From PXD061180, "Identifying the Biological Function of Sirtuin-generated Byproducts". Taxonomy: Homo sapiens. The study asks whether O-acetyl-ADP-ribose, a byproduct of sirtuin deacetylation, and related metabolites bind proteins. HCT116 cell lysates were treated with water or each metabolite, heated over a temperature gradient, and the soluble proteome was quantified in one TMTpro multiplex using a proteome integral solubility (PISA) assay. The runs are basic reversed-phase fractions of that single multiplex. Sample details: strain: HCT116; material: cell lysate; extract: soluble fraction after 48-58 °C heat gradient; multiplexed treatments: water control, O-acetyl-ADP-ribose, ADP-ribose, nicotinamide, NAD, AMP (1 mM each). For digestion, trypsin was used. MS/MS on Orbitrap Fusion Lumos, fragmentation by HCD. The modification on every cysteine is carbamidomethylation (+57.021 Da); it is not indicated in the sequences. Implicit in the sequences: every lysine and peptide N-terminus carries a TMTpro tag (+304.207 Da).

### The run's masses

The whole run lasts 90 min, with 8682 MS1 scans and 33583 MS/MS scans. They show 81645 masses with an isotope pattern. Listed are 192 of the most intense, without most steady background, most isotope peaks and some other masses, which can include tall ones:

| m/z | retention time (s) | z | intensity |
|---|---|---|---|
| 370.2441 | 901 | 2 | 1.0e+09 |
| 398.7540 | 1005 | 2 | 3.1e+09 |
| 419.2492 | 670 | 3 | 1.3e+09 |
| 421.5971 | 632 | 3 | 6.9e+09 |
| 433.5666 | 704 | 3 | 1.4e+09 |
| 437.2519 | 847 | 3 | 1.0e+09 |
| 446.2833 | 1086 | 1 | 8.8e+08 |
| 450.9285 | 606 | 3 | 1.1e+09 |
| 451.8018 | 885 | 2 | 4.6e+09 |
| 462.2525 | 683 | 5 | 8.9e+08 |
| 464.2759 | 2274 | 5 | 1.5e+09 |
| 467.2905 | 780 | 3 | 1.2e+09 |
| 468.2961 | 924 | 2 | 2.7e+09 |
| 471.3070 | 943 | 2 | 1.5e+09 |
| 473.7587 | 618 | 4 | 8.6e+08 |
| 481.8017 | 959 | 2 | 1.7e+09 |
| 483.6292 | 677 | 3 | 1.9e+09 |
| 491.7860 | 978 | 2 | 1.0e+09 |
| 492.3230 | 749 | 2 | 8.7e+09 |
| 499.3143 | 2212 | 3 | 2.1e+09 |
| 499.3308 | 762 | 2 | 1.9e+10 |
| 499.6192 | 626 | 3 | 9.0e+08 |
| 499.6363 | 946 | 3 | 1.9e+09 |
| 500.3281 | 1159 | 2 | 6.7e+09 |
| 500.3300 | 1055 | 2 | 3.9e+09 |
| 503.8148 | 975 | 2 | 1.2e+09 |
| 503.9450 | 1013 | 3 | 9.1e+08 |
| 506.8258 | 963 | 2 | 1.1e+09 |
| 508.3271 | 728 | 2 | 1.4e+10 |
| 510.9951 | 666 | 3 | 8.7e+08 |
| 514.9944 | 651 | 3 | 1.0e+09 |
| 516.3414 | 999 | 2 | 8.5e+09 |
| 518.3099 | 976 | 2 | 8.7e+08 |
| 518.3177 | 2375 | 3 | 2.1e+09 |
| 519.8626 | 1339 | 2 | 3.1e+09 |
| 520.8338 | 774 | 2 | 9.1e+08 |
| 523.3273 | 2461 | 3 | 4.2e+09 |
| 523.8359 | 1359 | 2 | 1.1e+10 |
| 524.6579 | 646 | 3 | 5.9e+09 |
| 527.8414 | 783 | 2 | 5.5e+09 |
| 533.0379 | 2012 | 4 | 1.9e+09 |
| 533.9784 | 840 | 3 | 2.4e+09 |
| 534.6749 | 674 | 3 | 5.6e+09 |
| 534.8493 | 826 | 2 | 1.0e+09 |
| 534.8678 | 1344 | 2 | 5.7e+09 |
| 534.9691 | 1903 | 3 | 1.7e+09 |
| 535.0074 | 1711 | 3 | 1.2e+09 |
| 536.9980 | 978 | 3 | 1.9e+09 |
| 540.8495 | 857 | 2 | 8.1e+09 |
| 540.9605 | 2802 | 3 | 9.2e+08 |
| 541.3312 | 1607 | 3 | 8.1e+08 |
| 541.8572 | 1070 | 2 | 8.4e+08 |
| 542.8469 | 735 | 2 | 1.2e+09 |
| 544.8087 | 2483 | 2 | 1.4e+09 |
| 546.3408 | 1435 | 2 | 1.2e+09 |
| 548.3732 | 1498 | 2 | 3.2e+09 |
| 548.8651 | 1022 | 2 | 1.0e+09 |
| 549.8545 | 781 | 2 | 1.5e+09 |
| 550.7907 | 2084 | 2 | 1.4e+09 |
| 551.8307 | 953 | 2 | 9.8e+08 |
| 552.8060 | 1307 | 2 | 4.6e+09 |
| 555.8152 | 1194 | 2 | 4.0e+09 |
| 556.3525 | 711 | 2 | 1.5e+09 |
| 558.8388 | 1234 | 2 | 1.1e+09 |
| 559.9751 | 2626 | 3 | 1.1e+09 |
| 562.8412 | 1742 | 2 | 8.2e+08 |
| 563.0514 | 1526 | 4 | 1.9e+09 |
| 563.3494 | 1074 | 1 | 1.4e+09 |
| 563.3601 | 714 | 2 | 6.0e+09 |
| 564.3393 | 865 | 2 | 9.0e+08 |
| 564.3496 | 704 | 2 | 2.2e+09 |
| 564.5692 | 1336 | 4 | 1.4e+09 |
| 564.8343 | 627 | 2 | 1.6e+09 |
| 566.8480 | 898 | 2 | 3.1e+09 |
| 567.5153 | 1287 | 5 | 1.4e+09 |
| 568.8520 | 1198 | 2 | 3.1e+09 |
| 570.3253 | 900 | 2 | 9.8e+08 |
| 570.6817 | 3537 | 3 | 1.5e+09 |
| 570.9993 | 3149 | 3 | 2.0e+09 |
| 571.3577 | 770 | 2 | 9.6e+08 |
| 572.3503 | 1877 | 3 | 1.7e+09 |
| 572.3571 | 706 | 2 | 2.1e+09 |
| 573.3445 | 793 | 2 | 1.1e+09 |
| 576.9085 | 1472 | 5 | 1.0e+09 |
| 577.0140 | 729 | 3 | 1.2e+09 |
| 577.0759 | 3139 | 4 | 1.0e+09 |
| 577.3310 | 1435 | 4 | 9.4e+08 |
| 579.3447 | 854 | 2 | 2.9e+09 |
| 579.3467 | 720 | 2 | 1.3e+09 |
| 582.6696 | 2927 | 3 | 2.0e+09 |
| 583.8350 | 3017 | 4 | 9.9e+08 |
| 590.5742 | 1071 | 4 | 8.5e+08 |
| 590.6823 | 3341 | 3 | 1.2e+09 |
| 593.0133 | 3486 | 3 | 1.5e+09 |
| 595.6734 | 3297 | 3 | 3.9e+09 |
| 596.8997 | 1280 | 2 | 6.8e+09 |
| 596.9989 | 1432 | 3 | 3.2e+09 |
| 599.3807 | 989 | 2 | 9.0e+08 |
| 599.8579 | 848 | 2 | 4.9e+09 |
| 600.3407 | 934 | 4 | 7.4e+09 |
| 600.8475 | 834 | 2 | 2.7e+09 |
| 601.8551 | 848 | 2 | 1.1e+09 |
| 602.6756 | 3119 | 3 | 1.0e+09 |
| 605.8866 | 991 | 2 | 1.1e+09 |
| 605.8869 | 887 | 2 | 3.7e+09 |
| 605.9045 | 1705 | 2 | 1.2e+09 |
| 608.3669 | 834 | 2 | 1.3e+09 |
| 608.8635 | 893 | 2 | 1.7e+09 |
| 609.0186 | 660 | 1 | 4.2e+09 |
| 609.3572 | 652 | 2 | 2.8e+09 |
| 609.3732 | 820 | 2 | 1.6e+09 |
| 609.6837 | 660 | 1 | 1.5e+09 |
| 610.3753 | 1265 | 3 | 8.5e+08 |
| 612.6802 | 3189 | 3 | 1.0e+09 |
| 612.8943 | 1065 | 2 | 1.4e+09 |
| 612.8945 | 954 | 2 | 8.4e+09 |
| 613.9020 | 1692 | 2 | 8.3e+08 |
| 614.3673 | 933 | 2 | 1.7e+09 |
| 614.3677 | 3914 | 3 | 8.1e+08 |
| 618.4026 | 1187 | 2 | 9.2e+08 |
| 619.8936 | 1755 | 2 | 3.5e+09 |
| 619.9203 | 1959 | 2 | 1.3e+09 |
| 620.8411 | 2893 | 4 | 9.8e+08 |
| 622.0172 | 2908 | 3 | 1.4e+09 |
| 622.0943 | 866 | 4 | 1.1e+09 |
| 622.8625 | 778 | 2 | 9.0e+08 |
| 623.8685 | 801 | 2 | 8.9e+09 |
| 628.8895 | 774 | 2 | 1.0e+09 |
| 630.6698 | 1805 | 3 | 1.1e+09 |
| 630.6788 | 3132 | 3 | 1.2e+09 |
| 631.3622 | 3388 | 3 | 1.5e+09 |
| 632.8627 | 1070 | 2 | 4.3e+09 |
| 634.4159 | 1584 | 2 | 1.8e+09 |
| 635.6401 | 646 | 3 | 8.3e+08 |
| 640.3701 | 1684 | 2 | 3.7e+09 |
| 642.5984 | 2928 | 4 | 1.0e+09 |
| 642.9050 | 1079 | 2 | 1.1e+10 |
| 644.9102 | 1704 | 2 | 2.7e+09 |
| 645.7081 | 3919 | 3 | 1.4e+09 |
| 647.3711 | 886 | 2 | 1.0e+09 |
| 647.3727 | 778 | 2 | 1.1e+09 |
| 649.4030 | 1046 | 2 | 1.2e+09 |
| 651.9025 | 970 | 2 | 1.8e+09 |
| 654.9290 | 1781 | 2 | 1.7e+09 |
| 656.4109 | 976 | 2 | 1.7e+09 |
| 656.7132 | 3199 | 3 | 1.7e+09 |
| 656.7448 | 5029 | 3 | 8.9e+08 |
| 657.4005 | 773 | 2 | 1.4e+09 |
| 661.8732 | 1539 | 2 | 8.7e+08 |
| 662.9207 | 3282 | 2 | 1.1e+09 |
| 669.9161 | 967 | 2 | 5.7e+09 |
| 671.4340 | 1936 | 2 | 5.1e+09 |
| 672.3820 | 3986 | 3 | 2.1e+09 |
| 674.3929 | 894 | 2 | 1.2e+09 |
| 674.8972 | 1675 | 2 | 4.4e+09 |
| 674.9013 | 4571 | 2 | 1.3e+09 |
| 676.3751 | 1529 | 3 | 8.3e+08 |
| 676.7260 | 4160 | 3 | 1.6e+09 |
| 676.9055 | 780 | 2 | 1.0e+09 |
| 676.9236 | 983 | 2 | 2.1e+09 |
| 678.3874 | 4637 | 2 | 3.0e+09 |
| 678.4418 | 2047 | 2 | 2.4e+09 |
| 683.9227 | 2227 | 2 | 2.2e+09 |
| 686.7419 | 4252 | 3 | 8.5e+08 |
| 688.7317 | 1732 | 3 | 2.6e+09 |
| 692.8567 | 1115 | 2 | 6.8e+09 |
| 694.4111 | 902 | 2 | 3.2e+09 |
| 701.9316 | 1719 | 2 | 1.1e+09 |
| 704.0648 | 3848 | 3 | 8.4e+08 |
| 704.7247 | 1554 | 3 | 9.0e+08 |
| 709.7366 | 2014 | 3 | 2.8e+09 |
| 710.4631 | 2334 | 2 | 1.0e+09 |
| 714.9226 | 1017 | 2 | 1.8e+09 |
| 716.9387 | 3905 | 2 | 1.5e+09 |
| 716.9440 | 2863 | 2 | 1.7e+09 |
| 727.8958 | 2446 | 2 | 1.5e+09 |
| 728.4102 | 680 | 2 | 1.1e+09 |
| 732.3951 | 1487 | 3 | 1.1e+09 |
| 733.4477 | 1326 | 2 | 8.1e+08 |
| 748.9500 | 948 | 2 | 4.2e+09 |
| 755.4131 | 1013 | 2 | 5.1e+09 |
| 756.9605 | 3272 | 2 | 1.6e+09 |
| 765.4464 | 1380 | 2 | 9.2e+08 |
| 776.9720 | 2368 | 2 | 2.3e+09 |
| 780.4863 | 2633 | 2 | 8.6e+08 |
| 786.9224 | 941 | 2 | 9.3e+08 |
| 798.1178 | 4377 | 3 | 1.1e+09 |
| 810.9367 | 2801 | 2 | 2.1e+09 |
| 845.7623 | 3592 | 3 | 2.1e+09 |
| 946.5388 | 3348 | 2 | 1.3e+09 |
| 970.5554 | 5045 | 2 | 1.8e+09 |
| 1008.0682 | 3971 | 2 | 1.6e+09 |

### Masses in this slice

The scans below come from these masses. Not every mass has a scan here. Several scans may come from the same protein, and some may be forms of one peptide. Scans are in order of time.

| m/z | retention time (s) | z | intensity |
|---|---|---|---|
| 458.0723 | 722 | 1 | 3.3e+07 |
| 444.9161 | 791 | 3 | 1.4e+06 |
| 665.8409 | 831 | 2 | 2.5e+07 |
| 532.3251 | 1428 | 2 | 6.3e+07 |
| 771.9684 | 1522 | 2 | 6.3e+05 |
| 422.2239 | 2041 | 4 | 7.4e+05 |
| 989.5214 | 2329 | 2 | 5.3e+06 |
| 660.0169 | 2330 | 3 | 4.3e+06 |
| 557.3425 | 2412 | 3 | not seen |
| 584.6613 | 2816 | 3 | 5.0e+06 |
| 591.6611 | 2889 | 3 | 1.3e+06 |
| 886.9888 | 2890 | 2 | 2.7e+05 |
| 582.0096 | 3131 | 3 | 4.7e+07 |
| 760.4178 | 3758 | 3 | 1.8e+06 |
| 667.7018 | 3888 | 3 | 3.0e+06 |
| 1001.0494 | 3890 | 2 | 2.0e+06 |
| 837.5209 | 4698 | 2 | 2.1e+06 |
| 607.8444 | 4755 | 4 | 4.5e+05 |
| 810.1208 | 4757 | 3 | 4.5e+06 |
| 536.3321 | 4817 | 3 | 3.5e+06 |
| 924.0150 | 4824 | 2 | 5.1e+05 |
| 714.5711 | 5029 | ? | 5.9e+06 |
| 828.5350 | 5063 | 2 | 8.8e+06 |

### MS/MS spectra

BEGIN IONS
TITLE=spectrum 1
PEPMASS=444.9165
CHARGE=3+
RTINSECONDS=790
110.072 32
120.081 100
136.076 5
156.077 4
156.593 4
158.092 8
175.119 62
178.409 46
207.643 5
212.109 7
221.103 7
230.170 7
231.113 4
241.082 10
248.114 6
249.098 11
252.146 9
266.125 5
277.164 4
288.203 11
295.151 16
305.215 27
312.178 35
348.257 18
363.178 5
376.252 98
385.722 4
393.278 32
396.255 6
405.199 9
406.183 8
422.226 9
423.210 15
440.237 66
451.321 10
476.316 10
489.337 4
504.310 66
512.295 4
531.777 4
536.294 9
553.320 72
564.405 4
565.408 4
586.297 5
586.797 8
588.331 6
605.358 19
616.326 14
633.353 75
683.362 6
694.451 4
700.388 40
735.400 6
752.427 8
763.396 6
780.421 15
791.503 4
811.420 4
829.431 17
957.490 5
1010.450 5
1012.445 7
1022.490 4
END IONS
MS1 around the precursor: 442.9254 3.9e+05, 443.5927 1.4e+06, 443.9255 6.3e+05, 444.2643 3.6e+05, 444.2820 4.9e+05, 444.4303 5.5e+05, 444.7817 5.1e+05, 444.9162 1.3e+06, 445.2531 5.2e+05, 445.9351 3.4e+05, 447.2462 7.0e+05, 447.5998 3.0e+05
Fragment matches: y1 +R at 175.12, y2 +H at 312.18, y2++ at 156.59, y3 +Q at 440.24, y4 +L at 553.32, y4++ at 277.16, y5 +F at 700.39, y6 +E at 829.43, y7 +Q at 957.49, b1 +A at 376.25, b2 +Q at 504.31, b3 +E at 633.35, b4 +F at 780.42, y1-NH3 at 158.09, y2-NH3 at 295.15, y3-H2O at 422.23, y3-NH3 at 423.21, y3-NH3++ at 212.11, y4-NH3 at 536.29, y5-NH3 at 683.36, y6-H2O at 811.42, b3-NH3 at 616.33, b4-NH3 at 763.40, a1 at 348.26, a2 at 476.32, a3 at 605.36, a4 at 752.43, int. QH at 266.13, imm H at 110.07, imm F at 120.08, tag ion at 305.22
Candidate: AQEFLQHR, 0.99

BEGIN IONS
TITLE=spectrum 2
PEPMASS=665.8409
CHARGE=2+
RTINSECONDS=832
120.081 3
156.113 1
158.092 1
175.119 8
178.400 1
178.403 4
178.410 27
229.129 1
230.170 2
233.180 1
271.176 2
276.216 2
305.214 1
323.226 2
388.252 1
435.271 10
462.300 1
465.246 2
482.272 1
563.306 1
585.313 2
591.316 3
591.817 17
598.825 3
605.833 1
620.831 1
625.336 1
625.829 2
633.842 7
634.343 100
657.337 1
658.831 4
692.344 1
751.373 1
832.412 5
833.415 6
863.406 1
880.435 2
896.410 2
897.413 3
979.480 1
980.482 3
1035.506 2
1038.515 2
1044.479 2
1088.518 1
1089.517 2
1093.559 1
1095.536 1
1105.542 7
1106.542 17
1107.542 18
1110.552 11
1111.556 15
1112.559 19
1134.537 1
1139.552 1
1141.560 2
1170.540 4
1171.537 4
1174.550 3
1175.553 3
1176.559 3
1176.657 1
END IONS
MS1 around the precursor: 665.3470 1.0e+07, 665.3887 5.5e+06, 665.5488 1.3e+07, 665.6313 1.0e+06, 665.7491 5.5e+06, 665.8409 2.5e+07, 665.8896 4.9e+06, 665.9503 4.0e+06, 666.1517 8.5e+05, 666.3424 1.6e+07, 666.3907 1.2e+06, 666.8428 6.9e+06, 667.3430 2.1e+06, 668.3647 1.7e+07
Fragment matches: y1 +R at 175.12, y3 +FL at 435.27, y6 +NSD at 751.37, b5 at 896.41, y1-NH3 at 158.09, y2-NH3 at 271.18, b5-CH4SO at 832.41, b6-CH4SO at 979.48, b7-NH3 at 1139.55, parent-CH4SO++ at 633.84, parent-NH3++ at 657.34, imm F at 120.08, tag ion at 305.21
Candidate: M(+15.99)QNSDFLR, 0.90

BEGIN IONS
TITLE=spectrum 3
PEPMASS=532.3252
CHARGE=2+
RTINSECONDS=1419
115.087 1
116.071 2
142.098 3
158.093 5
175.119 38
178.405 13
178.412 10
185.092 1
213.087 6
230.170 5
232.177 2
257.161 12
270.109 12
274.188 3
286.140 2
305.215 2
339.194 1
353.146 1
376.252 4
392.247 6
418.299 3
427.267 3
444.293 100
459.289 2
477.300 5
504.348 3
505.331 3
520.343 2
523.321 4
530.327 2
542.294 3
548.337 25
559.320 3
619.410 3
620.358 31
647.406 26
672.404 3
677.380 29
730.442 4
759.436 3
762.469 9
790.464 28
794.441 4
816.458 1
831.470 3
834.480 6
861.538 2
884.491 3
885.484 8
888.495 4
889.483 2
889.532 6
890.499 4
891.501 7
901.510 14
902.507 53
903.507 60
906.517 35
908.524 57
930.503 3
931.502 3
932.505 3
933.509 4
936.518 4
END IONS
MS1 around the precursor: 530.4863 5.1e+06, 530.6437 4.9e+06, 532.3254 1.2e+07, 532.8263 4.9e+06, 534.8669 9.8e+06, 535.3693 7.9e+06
Fragment matches: y1 +R at 175.12, y2 +V at 274.19, y4 +GI at 444.29, y5 +D at 559.32, y6 +L at 672.40, b1 +S at 392.25, b2 +L at 505.33, b3 +D at 620.36, b4 +G at 677.38, b5 +I at 790.46, b6 +V at 889.53, y1-NH3 at 158.09, y2-NH3 at 257.16, y4-NH3 at 427.27, y5-NH3 at 542.29, a5 at 762.47, a6 at 861.54, parent-H2O++ at 523.32, int. LDG at 286.14, tag ion at 305.22
Candidate: SLDGIVR, 0.99

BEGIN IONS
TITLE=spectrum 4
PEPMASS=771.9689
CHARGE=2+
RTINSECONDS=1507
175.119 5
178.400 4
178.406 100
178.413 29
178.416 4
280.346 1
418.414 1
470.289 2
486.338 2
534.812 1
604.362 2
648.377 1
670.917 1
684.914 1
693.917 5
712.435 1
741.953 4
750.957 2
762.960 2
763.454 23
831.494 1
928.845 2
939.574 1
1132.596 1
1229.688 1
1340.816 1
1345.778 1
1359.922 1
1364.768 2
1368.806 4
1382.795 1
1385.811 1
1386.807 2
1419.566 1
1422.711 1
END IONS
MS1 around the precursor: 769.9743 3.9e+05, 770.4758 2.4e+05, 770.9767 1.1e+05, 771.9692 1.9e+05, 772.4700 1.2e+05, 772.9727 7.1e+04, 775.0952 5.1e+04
Fragment matches: y1 +R at 175.12, y4 +VVL at 486.34, y6 +PE at 712.44, y8 +AR at 939.57, y8++ at 470.29, y9++ +E at 534.81, b3 +GLE at 604.36, b5 +AR at 831.49, b10 at 1368.81, b10++ at 684.91, a10 at 1340.82, parent-H2O++ at 762.96, parent-NH3++ at 763.45
Candidate: GLEARPEVVLR, 0.70; another sequence or form, 0.30

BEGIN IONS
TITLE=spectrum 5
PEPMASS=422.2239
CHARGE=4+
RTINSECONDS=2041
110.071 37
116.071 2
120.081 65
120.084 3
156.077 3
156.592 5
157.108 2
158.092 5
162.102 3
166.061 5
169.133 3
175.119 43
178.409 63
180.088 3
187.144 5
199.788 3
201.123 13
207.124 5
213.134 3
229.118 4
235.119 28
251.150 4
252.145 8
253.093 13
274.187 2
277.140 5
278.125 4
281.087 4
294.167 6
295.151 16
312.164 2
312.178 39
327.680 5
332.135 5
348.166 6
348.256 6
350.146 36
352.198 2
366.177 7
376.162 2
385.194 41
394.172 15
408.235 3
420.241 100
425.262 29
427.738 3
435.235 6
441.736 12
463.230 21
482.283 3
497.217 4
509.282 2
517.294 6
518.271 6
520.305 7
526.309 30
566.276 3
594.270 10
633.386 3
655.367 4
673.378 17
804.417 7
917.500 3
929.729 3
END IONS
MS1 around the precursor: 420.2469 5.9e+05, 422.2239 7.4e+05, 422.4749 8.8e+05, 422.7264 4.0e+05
Fragment matches: y1 +R at 175.12, y2 +H at 312.18, y2++ at 156.59, y3 +I at 425.26, y3++ at 213.13, y4 +T at 526.31, y5 +F at 673.38, y6 +M at 804.42, y7 +L at 917.50, b1 +D at 420.24, b2 +P at 517.29, b3++ +H at 327.68, b4++ +D at 385.19, b5++ +L at 441.74, y1-H2O at 157.11, y1-NH3 at 158.09, y2-H2O at 294.17, y2-NH3 at 295.15, y3-NH3 at 408.24, y4-NH3 at 509.28, y5-H2O at 655.37, int. DL-CO at 201.12, int. PH-CO at 207.12, int. DL at 229.12, int. PH at 235.12, int. IH at 251.15, int. HD at 253.09, int. PHD at 350.15, int. TIH at 352.20, int. HDL at 366.18, int. PHDL at 463.23, int. HDLM at 497.22, int. PHDLM at 594.27, imm H at 110.07, imm F at 120.08
Candidate: DPHDLMFTIHR, 0.99

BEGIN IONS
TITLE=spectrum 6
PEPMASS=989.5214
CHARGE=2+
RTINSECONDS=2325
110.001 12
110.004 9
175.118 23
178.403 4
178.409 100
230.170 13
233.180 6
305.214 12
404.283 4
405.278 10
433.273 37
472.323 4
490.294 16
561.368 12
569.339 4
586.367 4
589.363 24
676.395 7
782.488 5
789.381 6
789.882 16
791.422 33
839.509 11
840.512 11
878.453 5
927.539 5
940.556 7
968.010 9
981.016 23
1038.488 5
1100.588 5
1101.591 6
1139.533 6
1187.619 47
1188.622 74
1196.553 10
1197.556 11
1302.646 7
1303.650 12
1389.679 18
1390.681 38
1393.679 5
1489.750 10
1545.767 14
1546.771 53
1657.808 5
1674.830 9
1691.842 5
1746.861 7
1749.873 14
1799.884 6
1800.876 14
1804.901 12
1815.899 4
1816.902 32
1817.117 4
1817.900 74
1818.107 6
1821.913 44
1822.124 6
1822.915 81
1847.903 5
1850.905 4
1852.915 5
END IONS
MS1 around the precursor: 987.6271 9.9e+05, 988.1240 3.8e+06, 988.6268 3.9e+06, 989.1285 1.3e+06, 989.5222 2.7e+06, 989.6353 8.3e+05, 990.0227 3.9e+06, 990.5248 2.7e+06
Fragment matches: y1 +R at 175.12, y4 +ALI at 472.32, y5 +N at 586.37, y7 +PV at 782.49, y8 +G at 839.51, y9 +T at 940.56, y10 +C at 1100.59, y11 +S at 1187.62, y12 +D at 1302.65, y13 +S at 1389.68, y15 +GV at 1545.77, b1 +Q at 433.27, b2 +G at 490.29, b3 +V at 589.36, b4 +S at 676.40, b5 +D at 791.42, b6 +S at 878.45, b7 +C at 1038.49, b8 +T at 1139.53, b9 +G at 1196.55, y5-NH3 at 569.34, a1 at 405.28, a3 at 561.37, parent-NH3++ at 981.02, tag ion at 305.21, y8 isotope at 840.51, y10 isotope at 1101.59, b9 isotope at 1197.56
Candidate: QGVSDSCTGPVNALIR, 0.99

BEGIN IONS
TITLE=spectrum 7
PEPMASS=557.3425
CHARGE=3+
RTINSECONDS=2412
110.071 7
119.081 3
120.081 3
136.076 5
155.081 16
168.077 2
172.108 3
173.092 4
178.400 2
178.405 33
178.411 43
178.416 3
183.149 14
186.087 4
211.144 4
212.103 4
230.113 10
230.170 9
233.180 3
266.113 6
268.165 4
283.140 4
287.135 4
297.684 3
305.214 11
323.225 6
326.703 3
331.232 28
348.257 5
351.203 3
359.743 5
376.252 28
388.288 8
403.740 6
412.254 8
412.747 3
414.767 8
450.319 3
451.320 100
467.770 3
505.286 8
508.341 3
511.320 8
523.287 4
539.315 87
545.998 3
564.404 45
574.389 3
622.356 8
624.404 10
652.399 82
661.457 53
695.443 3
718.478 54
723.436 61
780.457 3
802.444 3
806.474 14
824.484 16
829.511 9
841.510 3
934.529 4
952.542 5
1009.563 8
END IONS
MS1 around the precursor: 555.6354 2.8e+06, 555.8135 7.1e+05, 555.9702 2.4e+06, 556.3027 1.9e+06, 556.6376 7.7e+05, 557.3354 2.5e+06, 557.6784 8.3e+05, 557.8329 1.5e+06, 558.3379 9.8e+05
Fragment matches: y1 +K at 451.32, y2 +L at 564.40, y3 +P at 661.46, y3++ at 331.23, y4 +G at 718.48, y4++ at 359.74, b1 +A at 376.25, b2 +Y at 539.32, b3 +I at 652.40, b4 +A at 723.44, b5 +T at 824.48, b6 +Q at 952.54, b7 +G at 1009.56, y5-NH3 at 829.51, b5-H2O at 806.47, b6-H2O at 934.53, a1 at 348.26, a2 at 511.32, a3 at 624.40, a4 at 695.44, int. GP at 155.08, int. AT at 173.09, int. PL-CO at 183.15, int. QG at 186.09, int. PL at 211.14, int. TQ-H2O at 212.10, int. TQ at 230.11, int. GPL at 268.17, int. QGP at 283.14, int. TQG at 287.14, imm Y at 136.08, tag ion at 305.21
Candidate: AYIATQGPLK, 0.99

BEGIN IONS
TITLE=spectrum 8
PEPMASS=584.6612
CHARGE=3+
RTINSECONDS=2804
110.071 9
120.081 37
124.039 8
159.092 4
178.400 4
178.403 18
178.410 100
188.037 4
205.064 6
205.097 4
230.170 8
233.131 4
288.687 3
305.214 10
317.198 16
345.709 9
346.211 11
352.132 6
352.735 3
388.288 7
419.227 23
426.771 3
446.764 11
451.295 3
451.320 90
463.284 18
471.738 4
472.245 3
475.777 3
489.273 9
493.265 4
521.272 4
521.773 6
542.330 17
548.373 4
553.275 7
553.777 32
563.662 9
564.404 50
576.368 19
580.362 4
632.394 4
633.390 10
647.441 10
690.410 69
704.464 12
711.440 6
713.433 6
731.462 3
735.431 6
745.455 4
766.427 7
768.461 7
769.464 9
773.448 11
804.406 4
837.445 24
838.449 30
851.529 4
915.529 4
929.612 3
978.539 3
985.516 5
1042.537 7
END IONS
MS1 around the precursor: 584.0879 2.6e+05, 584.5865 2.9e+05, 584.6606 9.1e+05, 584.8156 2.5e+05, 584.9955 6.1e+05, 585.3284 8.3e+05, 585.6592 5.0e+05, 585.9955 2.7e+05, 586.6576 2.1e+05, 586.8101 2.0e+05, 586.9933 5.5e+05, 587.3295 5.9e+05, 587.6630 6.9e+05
Fragment matches: y1 +K at 451.32, y2 +L at 564.40, y3 +M(+15.99) at 711.44, y4 +G at 768.46, y5 +F at 915.53, b2 +GT at 463.28, b3 +L at 576.37, b4 +G at 633.39, b5 +G at 690.41, b6 +M(+15.99) at 837.45, y3-CH4SO at 647.44, y4-CH4SO at 704.46, y5-CH4SO at 851.53, b6-CH4SO at 773.45, a3 at 548.37, int. GM(+15.99)F at 352.13, imm F at 120.08, tag ion at 305.21
Candidate: GTLGGM(+15.99)FGM(+15.99)LK, 0.99

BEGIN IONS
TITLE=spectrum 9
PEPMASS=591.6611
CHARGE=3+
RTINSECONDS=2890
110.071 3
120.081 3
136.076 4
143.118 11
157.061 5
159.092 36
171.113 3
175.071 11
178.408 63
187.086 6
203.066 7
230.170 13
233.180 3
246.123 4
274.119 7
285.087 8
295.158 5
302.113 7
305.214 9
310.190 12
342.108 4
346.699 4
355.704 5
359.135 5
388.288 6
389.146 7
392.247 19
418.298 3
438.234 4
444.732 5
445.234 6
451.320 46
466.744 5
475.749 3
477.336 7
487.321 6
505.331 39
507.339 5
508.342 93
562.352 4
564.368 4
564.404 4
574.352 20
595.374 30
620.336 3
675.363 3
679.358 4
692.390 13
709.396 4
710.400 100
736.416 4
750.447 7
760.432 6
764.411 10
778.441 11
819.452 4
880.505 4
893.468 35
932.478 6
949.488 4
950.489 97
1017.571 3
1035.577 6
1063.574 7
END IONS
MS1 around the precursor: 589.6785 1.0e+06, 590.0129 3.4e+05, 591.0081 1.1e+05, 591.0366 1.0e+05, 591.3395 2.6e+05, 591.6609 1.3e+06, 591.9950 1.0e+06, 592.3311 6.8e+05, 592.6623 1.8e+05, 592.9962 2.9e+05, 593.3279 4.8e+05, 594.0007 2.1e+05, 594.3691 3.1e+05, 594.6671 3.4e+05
Fragment matches: y1 +K at 451.32, y2 +G at 508.34, y3 +S at 595.37, y4 +D at 710.40, y4++ at 355.70, y6 +GL at 880.51, b1 +S at 392.25, b2 +I at 505.33, b4 +SW at 778.44, b5 +D at 893.47, b6 +G at 950.49, b7 +L at 1063.57, y4-H2O at 692.39, y4-H2O++ at 346.70, b2-H2O at 487.32, b3-H2O at 574.35, b4-H2O at 760.43, b6-H2O at 932.48, a2 at 477.34, a3 at 564.37, a4 at 750.45, a7 at 1035.58, int. GL-CO at 143.12, int. GL at 171.11, int. DS-CO at 175.07, int. DS at 203.07, int. SW-CO at 246.12, int. SW at 274.12, int. WD at 302.11, int. WDG at 359.14, int. SWD at 389.15, imm W at 159.09, tag ion at 305.21
Candidate: SISWDGLDSGK, 0.99

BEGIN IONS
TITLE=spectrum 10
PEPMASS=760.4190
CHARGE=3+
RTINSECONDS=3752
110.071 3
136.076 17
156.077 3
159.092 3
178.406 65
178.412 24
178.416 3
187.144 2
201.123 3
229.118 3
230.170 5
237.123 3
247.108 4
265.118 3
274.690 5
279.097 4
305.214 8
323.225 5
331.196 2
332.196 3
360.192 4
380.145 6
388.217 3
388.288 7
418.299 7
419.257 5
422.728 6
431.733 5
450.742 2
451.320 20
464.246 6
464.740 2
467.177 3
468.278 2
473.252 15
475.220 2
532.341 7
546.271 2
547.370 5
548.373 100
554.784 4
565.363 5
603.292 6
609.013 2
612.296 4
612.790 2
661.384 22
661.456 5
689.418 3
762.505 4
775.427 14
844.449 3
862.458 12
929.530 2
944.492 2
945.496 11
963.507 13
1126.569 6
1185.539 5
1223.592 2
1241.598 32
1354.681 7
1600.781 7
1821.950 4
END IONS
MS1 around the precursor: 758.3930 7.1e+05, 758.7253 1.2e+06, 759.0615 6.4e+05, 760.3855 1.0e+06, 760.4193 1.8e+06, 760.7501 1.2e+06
Fragment matches: y1 +K at 451.32, y2 +P at 548.37, y2++ at 274.69, y3 +I at 661.46, y4 +T at 762.51, b1 +N at 419.26, b2 +L at 532.34, b3 +E at 661.38, b4 +N at 775.43, b5 +S at 862.46, b6 +T at 963.51, b7 +Y at 1126.57, b8 +D at 1241.60, b9 +L at 1354.68, b5-H2O at 844.45, b6-H2O at 945.50, b8-H2O at 1223.59, b11-H2O at 1600.78, int. DL-CO at 201.12, int. DL at 229.12, int. TY-CO at 237.12, int. TY-H2O at 247.11, int. TY at 265.12, int. YD at 279.10, int. TYD at 380.15, int. STYD at 467.18, imm Y at 136.08, tag ion at 305.21
Candidate: NLENSTYDLYTIPK, 0.99

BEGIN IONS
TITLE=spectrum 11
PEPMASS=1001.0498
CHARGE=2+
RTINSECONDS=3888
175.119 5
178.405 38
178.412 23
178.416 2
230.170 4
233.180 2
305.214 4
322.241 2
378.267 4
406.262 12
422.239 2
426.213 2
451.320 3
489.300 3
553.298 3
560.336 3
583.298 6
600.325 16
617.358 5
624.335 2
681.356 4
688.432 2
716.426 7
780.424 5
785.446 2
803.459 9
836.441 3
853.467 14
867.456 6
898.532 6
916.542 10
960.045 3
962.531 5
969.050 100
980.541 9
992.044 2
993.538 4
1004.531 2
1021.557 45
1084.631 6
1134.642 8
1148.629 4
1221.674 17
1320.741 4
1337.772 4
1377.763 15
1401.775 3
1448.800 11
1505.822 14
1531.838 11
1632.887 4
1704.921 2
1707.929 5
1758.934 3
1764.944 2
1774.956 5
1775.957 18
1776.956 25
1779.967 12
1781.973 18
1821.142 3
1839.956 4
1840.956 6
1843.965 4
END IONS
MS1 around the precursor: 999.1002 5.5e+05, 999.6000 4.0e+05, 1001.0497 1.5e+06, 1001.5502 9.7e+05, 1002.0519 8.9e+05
Fragment matches: y1 +R at 175.12, y5 at 600.33, y8 +PGV at 853.47, y10 +PA at 1021.56, y11 +L at 1134.64, y12 +S at 1221.67, y13 +V at 1320.74, y14 +G at 1377.76, y15 +A at 1448.80, b1 +T at 406.26, b2 +M(+15.99) at 553.30, b3 +A at 624.34, b4 +G at 681.36, b5 +V at 780.42, b6 +S at 867.46, b7 +L at 980.54, b9 +PA at 1148.63, b12 +PGV at 1401.78, y5-NH3 at 583.30, y8-NH3 at 836.44, y10-NH3 at 1004.53, y16-CH4SO at 1531.84, b2-CH4SO at 489.30, b3-CH4SO at 560.34, b4-CH4SO at 617.36, b5-CH4SO at 716.43, b6-CH4SO at 803.46, b7-CH4SO at 916.54, b7-H2O at 962.53, b9-CH4SO at 1084.63, b12-CH4SO at 1337.77, a1 at 378.27, parent-CH4SO++ at 969.05, parent-H2O++ at 992.04, int. PAPGV at 422.24, int. PAWA at 426.21, tag ion at 305.21
Candidate: TM(+15.99)AGVSLPAPGVPAWAR, 0.99

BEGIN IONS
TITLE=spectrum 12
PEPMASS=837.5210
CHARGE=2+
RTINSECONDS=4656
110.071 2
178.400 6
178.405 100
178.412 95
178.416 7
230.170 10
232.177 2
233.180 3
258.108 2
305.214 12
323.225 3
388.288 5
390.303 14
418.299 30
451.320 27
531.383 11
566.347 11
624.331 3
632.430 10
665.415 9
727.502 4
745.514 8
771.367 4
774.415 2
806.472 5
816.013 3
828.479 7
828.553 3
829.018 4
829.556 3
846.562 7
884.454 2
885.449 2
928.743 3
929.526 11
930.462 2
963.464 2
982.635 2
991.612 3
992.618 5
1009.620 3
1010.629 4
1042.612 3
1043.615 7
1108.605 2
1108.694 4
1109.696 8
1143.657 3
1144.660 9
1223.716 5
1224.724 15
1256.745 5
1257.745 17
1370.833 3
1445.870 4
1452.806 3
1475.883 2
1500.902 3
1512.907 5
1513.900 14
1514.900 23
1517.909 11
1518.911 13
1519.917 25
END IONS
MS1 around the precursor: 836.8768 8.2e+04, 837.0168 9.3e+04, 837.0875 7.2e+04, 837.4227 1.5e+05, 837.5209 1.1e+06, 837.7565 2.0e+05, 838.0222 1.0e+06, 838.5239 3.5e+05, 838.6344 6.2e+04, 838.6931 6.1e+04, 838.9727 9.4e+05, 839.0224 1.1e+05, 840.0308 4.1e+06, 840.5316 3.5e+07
Fragment matches: y1 +K at 451.32, y2 +D at 566.35, y3 +V at 665.42, y4 +Y at 828.48, y5 +T at 929.53, y6 +L at 1042.61, y7 +T at 1143.66, y8 +L at 1256.75, b1 +I at 418.30, b2 +L at 531.38, b3 +T at 632.43, b4 +L at 745.51, b5 +T at 846.56, b6 +Y at 1009.62, b7 +V at 1108.69, b8 +D at 1223.72, b4-H2O at 727.50, b5-H2O at 828.55, b6-H2O at 991.61, a1 at 390.30, tag ion at 305.21
Candidate: ILTLTYVDK, 0.99

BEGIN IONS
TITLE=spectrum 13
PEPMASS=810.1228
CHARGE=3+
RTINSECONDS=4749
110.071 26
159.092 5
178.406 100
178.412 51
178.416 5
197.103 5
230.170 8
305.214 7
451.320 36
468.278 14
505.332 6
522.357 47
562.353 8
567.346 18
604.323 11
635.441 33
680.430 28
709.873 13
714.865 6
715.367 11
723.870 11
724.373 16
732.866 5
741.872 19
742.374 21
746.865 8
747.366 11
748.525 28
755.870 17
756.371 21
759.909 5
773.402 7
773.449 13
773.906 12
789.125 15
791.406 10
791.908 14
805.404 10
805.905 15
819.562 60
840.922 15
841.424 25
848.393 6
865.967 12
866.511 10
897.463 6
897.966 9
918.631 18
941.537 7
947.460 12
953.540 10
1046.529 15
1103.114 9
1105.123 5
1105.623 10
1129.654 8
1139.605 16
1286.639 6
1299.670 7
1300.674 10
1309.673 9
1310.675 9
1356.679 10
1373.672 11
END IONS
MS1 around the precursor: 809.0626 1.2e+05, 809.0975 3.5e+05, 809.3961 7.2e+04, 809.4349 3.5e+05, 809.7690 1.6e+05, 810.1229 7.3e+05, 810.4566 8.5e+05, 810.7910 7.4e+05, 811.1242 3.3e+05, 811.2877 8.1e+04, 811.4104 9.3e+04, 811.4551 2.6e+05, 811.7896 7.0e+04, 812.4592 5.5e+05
Fragment matches: y1 +K at 451.32, y2 +A at 522.36, y3 +L at 635.44, y4 +L at 748.53, y5 +A at 819.56, y6 +V at 918.63, b1 +Y at 468.28, b2 +V at 567.35, b3 +I at 680.43, b4 +W at 866.51, b5 +S at 953.54, b7 +AD at 1139.61, b8 +M(+15.99) at 1286.64, b9 +S at 1373.67, b10++ +H at 755.87, b11++ +V at 805.40, b12++ +A at 840.92, b13++ +L at 897.46, y2-NH3 at 505.33, y13-H2O++ at 865.97, b9-CH4SO at 1309.67, b10-H2O++ at 746.87, imm H at 110.07, imm W at 159.09, tag ion at 305.21, b10-H2O++ isotope at 747.37, b10++ isotope at 756.37, b11++ isotope at 805.91, b12++ isotope at 841.42, b13++ isotope at 897.97, b9-CH4SO isotope at 1310.68
Candidate: YVIWSADM(+15.99)SHVALLAK, 0.99

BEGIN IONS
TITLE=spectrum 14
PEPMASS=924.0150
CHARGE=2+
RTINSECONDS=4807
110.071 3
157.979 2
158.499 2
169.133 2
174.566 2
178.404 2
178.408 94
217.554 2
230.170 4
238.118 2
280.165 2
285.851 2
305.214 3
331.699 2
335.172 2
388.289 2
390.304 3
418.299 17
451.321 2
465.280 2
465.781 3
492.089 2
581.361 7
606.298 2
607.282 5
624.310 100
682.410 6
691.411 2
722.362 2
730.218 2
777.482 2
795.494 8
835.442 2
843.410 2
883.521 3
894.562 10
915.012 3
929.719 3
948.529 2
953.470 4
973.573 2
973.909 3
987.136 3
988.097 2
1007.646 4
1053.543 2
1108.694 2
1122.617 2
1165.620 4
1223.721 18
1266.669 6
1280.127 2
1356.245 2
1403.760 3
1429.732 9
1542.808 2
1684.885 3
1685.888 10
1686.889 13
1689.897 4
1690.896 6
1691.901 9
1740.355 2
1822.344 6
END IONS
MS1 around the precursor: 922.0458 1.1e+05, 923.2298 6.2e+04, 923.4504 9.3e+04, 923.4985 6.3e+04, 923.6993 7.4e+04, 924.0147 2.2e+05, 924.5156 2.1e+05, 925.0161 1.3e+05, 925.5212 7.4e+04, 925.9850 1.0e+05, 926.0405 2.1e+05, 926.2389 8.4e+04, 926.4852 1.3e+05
Fragment matches: y6 at 624.31, y9 +LTD at 953.47, y11 +LV at 1165.62, y12 +T at 1266.67, y13 +Y at 1429.73, b1 +L at 418.30, b2 +Y at 581.36, b3 +T at 682.41, b4 +L at 795.49, b5 +V at 894.56, b6 +L at 1007.65, b7 +T at 1108.69, b8 +D at 1223.72, y6-H2O at 606.30, y6-NH3 at 607.28, b4-H2O at 777.48, a1 at 390.30, parent-H2O++ at 915.01, tag ion at 305.21
Candidate: LYTLVLTDPD(-18.01)APSR, 0.55; LYTLVLTDPDAPS(-18.01)R, 0.30; another sequence or form, 0.15
The fragments leave the site open.

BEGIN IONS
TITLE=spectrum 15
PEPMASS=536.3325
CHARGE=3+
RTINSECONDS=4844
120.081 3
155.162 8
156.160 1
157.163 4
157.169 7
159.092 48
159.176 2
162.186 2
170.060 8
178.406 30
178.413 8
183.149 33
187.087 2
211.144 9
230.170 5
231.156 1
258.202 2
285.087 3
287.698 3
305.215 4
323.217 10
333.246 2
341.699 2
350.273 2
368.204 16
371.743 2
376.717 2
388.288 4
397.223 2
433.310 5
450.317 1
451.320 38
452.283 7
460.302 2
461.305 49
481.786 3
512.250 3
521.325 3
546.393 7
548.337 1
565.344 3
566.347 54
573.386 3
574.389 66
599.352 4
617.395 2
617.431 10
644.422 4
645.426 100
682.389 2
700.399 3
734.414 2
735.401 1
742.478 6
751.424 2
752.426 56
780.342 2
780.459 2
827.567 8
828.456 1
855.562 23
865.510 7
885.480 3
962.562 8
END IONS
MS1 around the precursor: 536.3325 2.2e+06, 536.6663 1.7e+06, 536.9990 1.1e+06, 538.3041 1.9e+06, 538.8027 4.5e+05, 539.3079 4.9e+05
Fragment matches: y1 +K at 451.32, y4 +PGM(+15.99) at 752.43, y4++ at 376.72, y5 +L at 865.51, y6 +P at 962.56, y6++ at 481.79, b2 +VG at 461.31, b3 +L at 574.39, b4 +A at 645.43, b5 +P at 742.48, b6 +L at 855.56, y4-H2O at 734.41, y4-NH3 at 735.40, y4-NH3++ at 368.20, a2 at 433.31, a3 at 546.39, a4 at 617.43, a6 at 827.57, int. PL-CO at 183.15, int. PL at 211.14, int. PLPGM(+15.99) at 512.25, tag ion at 305.22
Candidate: VGLAPLPGM(+15.99)K, 0.99

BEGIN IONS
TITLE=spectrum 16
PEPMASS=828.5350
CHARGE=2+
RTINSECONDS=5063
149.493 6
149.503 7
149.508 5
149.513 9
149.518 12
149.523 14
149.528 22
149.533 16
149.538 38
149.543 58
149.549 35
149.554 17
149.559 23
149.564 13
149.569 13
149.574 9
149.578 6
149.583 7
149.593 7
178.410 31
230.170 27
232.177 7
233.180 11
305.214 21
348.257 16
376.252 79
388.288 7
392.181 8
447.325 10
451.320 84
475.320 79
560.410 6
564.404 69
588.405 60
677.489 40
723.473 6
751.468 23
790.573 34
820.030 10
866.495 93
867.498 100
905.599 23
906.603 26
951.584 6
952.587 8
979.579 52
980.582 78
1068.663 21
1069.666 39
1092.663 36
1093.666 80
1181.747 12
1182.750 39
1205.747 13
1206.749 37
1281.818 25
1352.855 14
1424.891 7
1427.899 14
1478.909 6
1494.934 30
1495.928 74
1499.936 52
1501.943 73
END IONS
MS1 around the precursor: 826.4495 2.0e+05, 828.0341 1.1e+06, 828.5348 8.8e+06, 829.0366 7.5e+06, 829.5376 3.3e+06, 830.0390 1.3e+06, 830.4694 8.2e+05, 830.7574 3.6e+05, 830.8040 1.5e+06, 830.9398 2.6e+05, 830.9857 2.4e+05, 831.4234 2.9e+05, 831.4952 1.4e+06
Fragment matches: y1 +K at 451.32, y2 +L at 564.40, y3 +L at 677.49, y4 +L at 790.57, y7 +VYE at 1181.75, b2 +LG at 475.32, b5 +VYE at 866.50, b6 +L at 979.58, b7 +L at 1092.66, b8 +L at 1205.75, a2 at 447.33, a6 at 951.58, int. VYE at 392.18, tag ion at 305.21, b5 isotope at 867.50
Candidate: LGVYELLLK, 0.95

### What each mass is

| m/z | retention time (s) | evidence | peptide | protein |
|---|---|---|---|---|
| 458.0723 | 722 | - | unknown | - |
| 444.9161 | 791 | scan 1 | AQEFLQHR | ACTR8 |
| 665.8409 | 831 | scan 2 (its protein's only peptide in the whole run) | M(+15.99)QNSDFLR | PIH1D1 (rests on one peptide) |
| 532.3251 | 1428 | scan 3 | SLDGIVR | AAMP |
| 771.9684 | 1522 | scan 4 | GLEARPEVVLR (uncertain) | CDH3, if the peptide is right |
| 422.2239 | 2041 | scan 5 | DPHDLMFTIHR | CDH3 |
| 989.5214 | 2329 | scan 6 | QGVSDSCTGPVNALIR | SRPRA |
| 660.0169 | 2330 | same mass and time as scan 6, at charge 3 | QGVSDSCTGPVNALIR | SRPRA |
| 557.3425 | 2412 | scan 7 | AYIATQGPLK | PTPRG |
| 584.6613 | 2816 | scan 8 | GTLGGM(+15.99)FGM(+15.99)LK | SRPRA |
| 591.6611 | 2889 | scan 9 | SISWDGLDSGK | PEBP1 |
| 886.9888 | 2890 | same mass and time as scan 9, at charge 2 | SISWDGLDSGK | PEBP1 |
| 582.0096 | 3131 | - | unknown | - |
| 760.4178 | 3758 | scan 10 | NLENSTYDLYTIPK | COPA |
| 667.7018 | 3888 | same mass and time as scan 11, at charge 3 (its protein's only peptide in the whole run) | TM(+15.99)AGVSLPAPGVPAWAR | MEA1 (rests on one peptide) |
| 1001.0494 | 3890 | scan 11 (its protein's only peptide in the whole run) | TM(+15.99)AGVSLPAPGVPAWAR | MEA1 (rests on one peptide) |
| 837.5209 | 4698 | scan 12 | ILTLTYVDK | SRPRA |
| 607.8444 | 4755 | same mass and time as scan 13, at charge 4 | YVIWSADM(+15.99)SHVALLAK | COPA |
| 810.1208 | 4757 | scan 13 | YVIWSADM(+15.99)SHVALLAK | COPA |
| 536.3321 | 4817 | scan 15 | VGLAPLPGM(+15.99)K | PTPRG |
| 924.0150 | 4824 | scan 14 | LYTLVLTDPD(-18.01)APSR (site uncertain) | PEBP1 |
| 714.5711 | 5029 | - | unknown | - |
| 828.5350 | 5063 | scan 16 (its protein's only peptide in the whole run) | LGVYELLLK | ITIH4 (rests on one peptide) |

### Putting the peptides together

- Scans 6, 8 and 12: 3 peptides of Signal recognition particle receptor subunit alpha (SRPRA, P08240). These scans cover residues 19-34, 73-81 and 315-325 of its 638 residues.
- Scans 7 and 15: 2 peptides of Receptor-type tyrosine-protein phosphatase gamma (PTPRG, P23470). These scans cover residues 920-929 and 1192-1201 of its 1445 residues.
- Scans 9 and 14: 2 peptides of Phosphatidylethanolamine-binding protein 1 (PEBP1, P30086). These scans cover residues 52-76 of its 187 residues.
- Scans 10 and 13: 2 peptides of Coatomer subunit alpha (COPA, P53621). These scans cover residues 385-398 and 493-508 of its 1224 residues.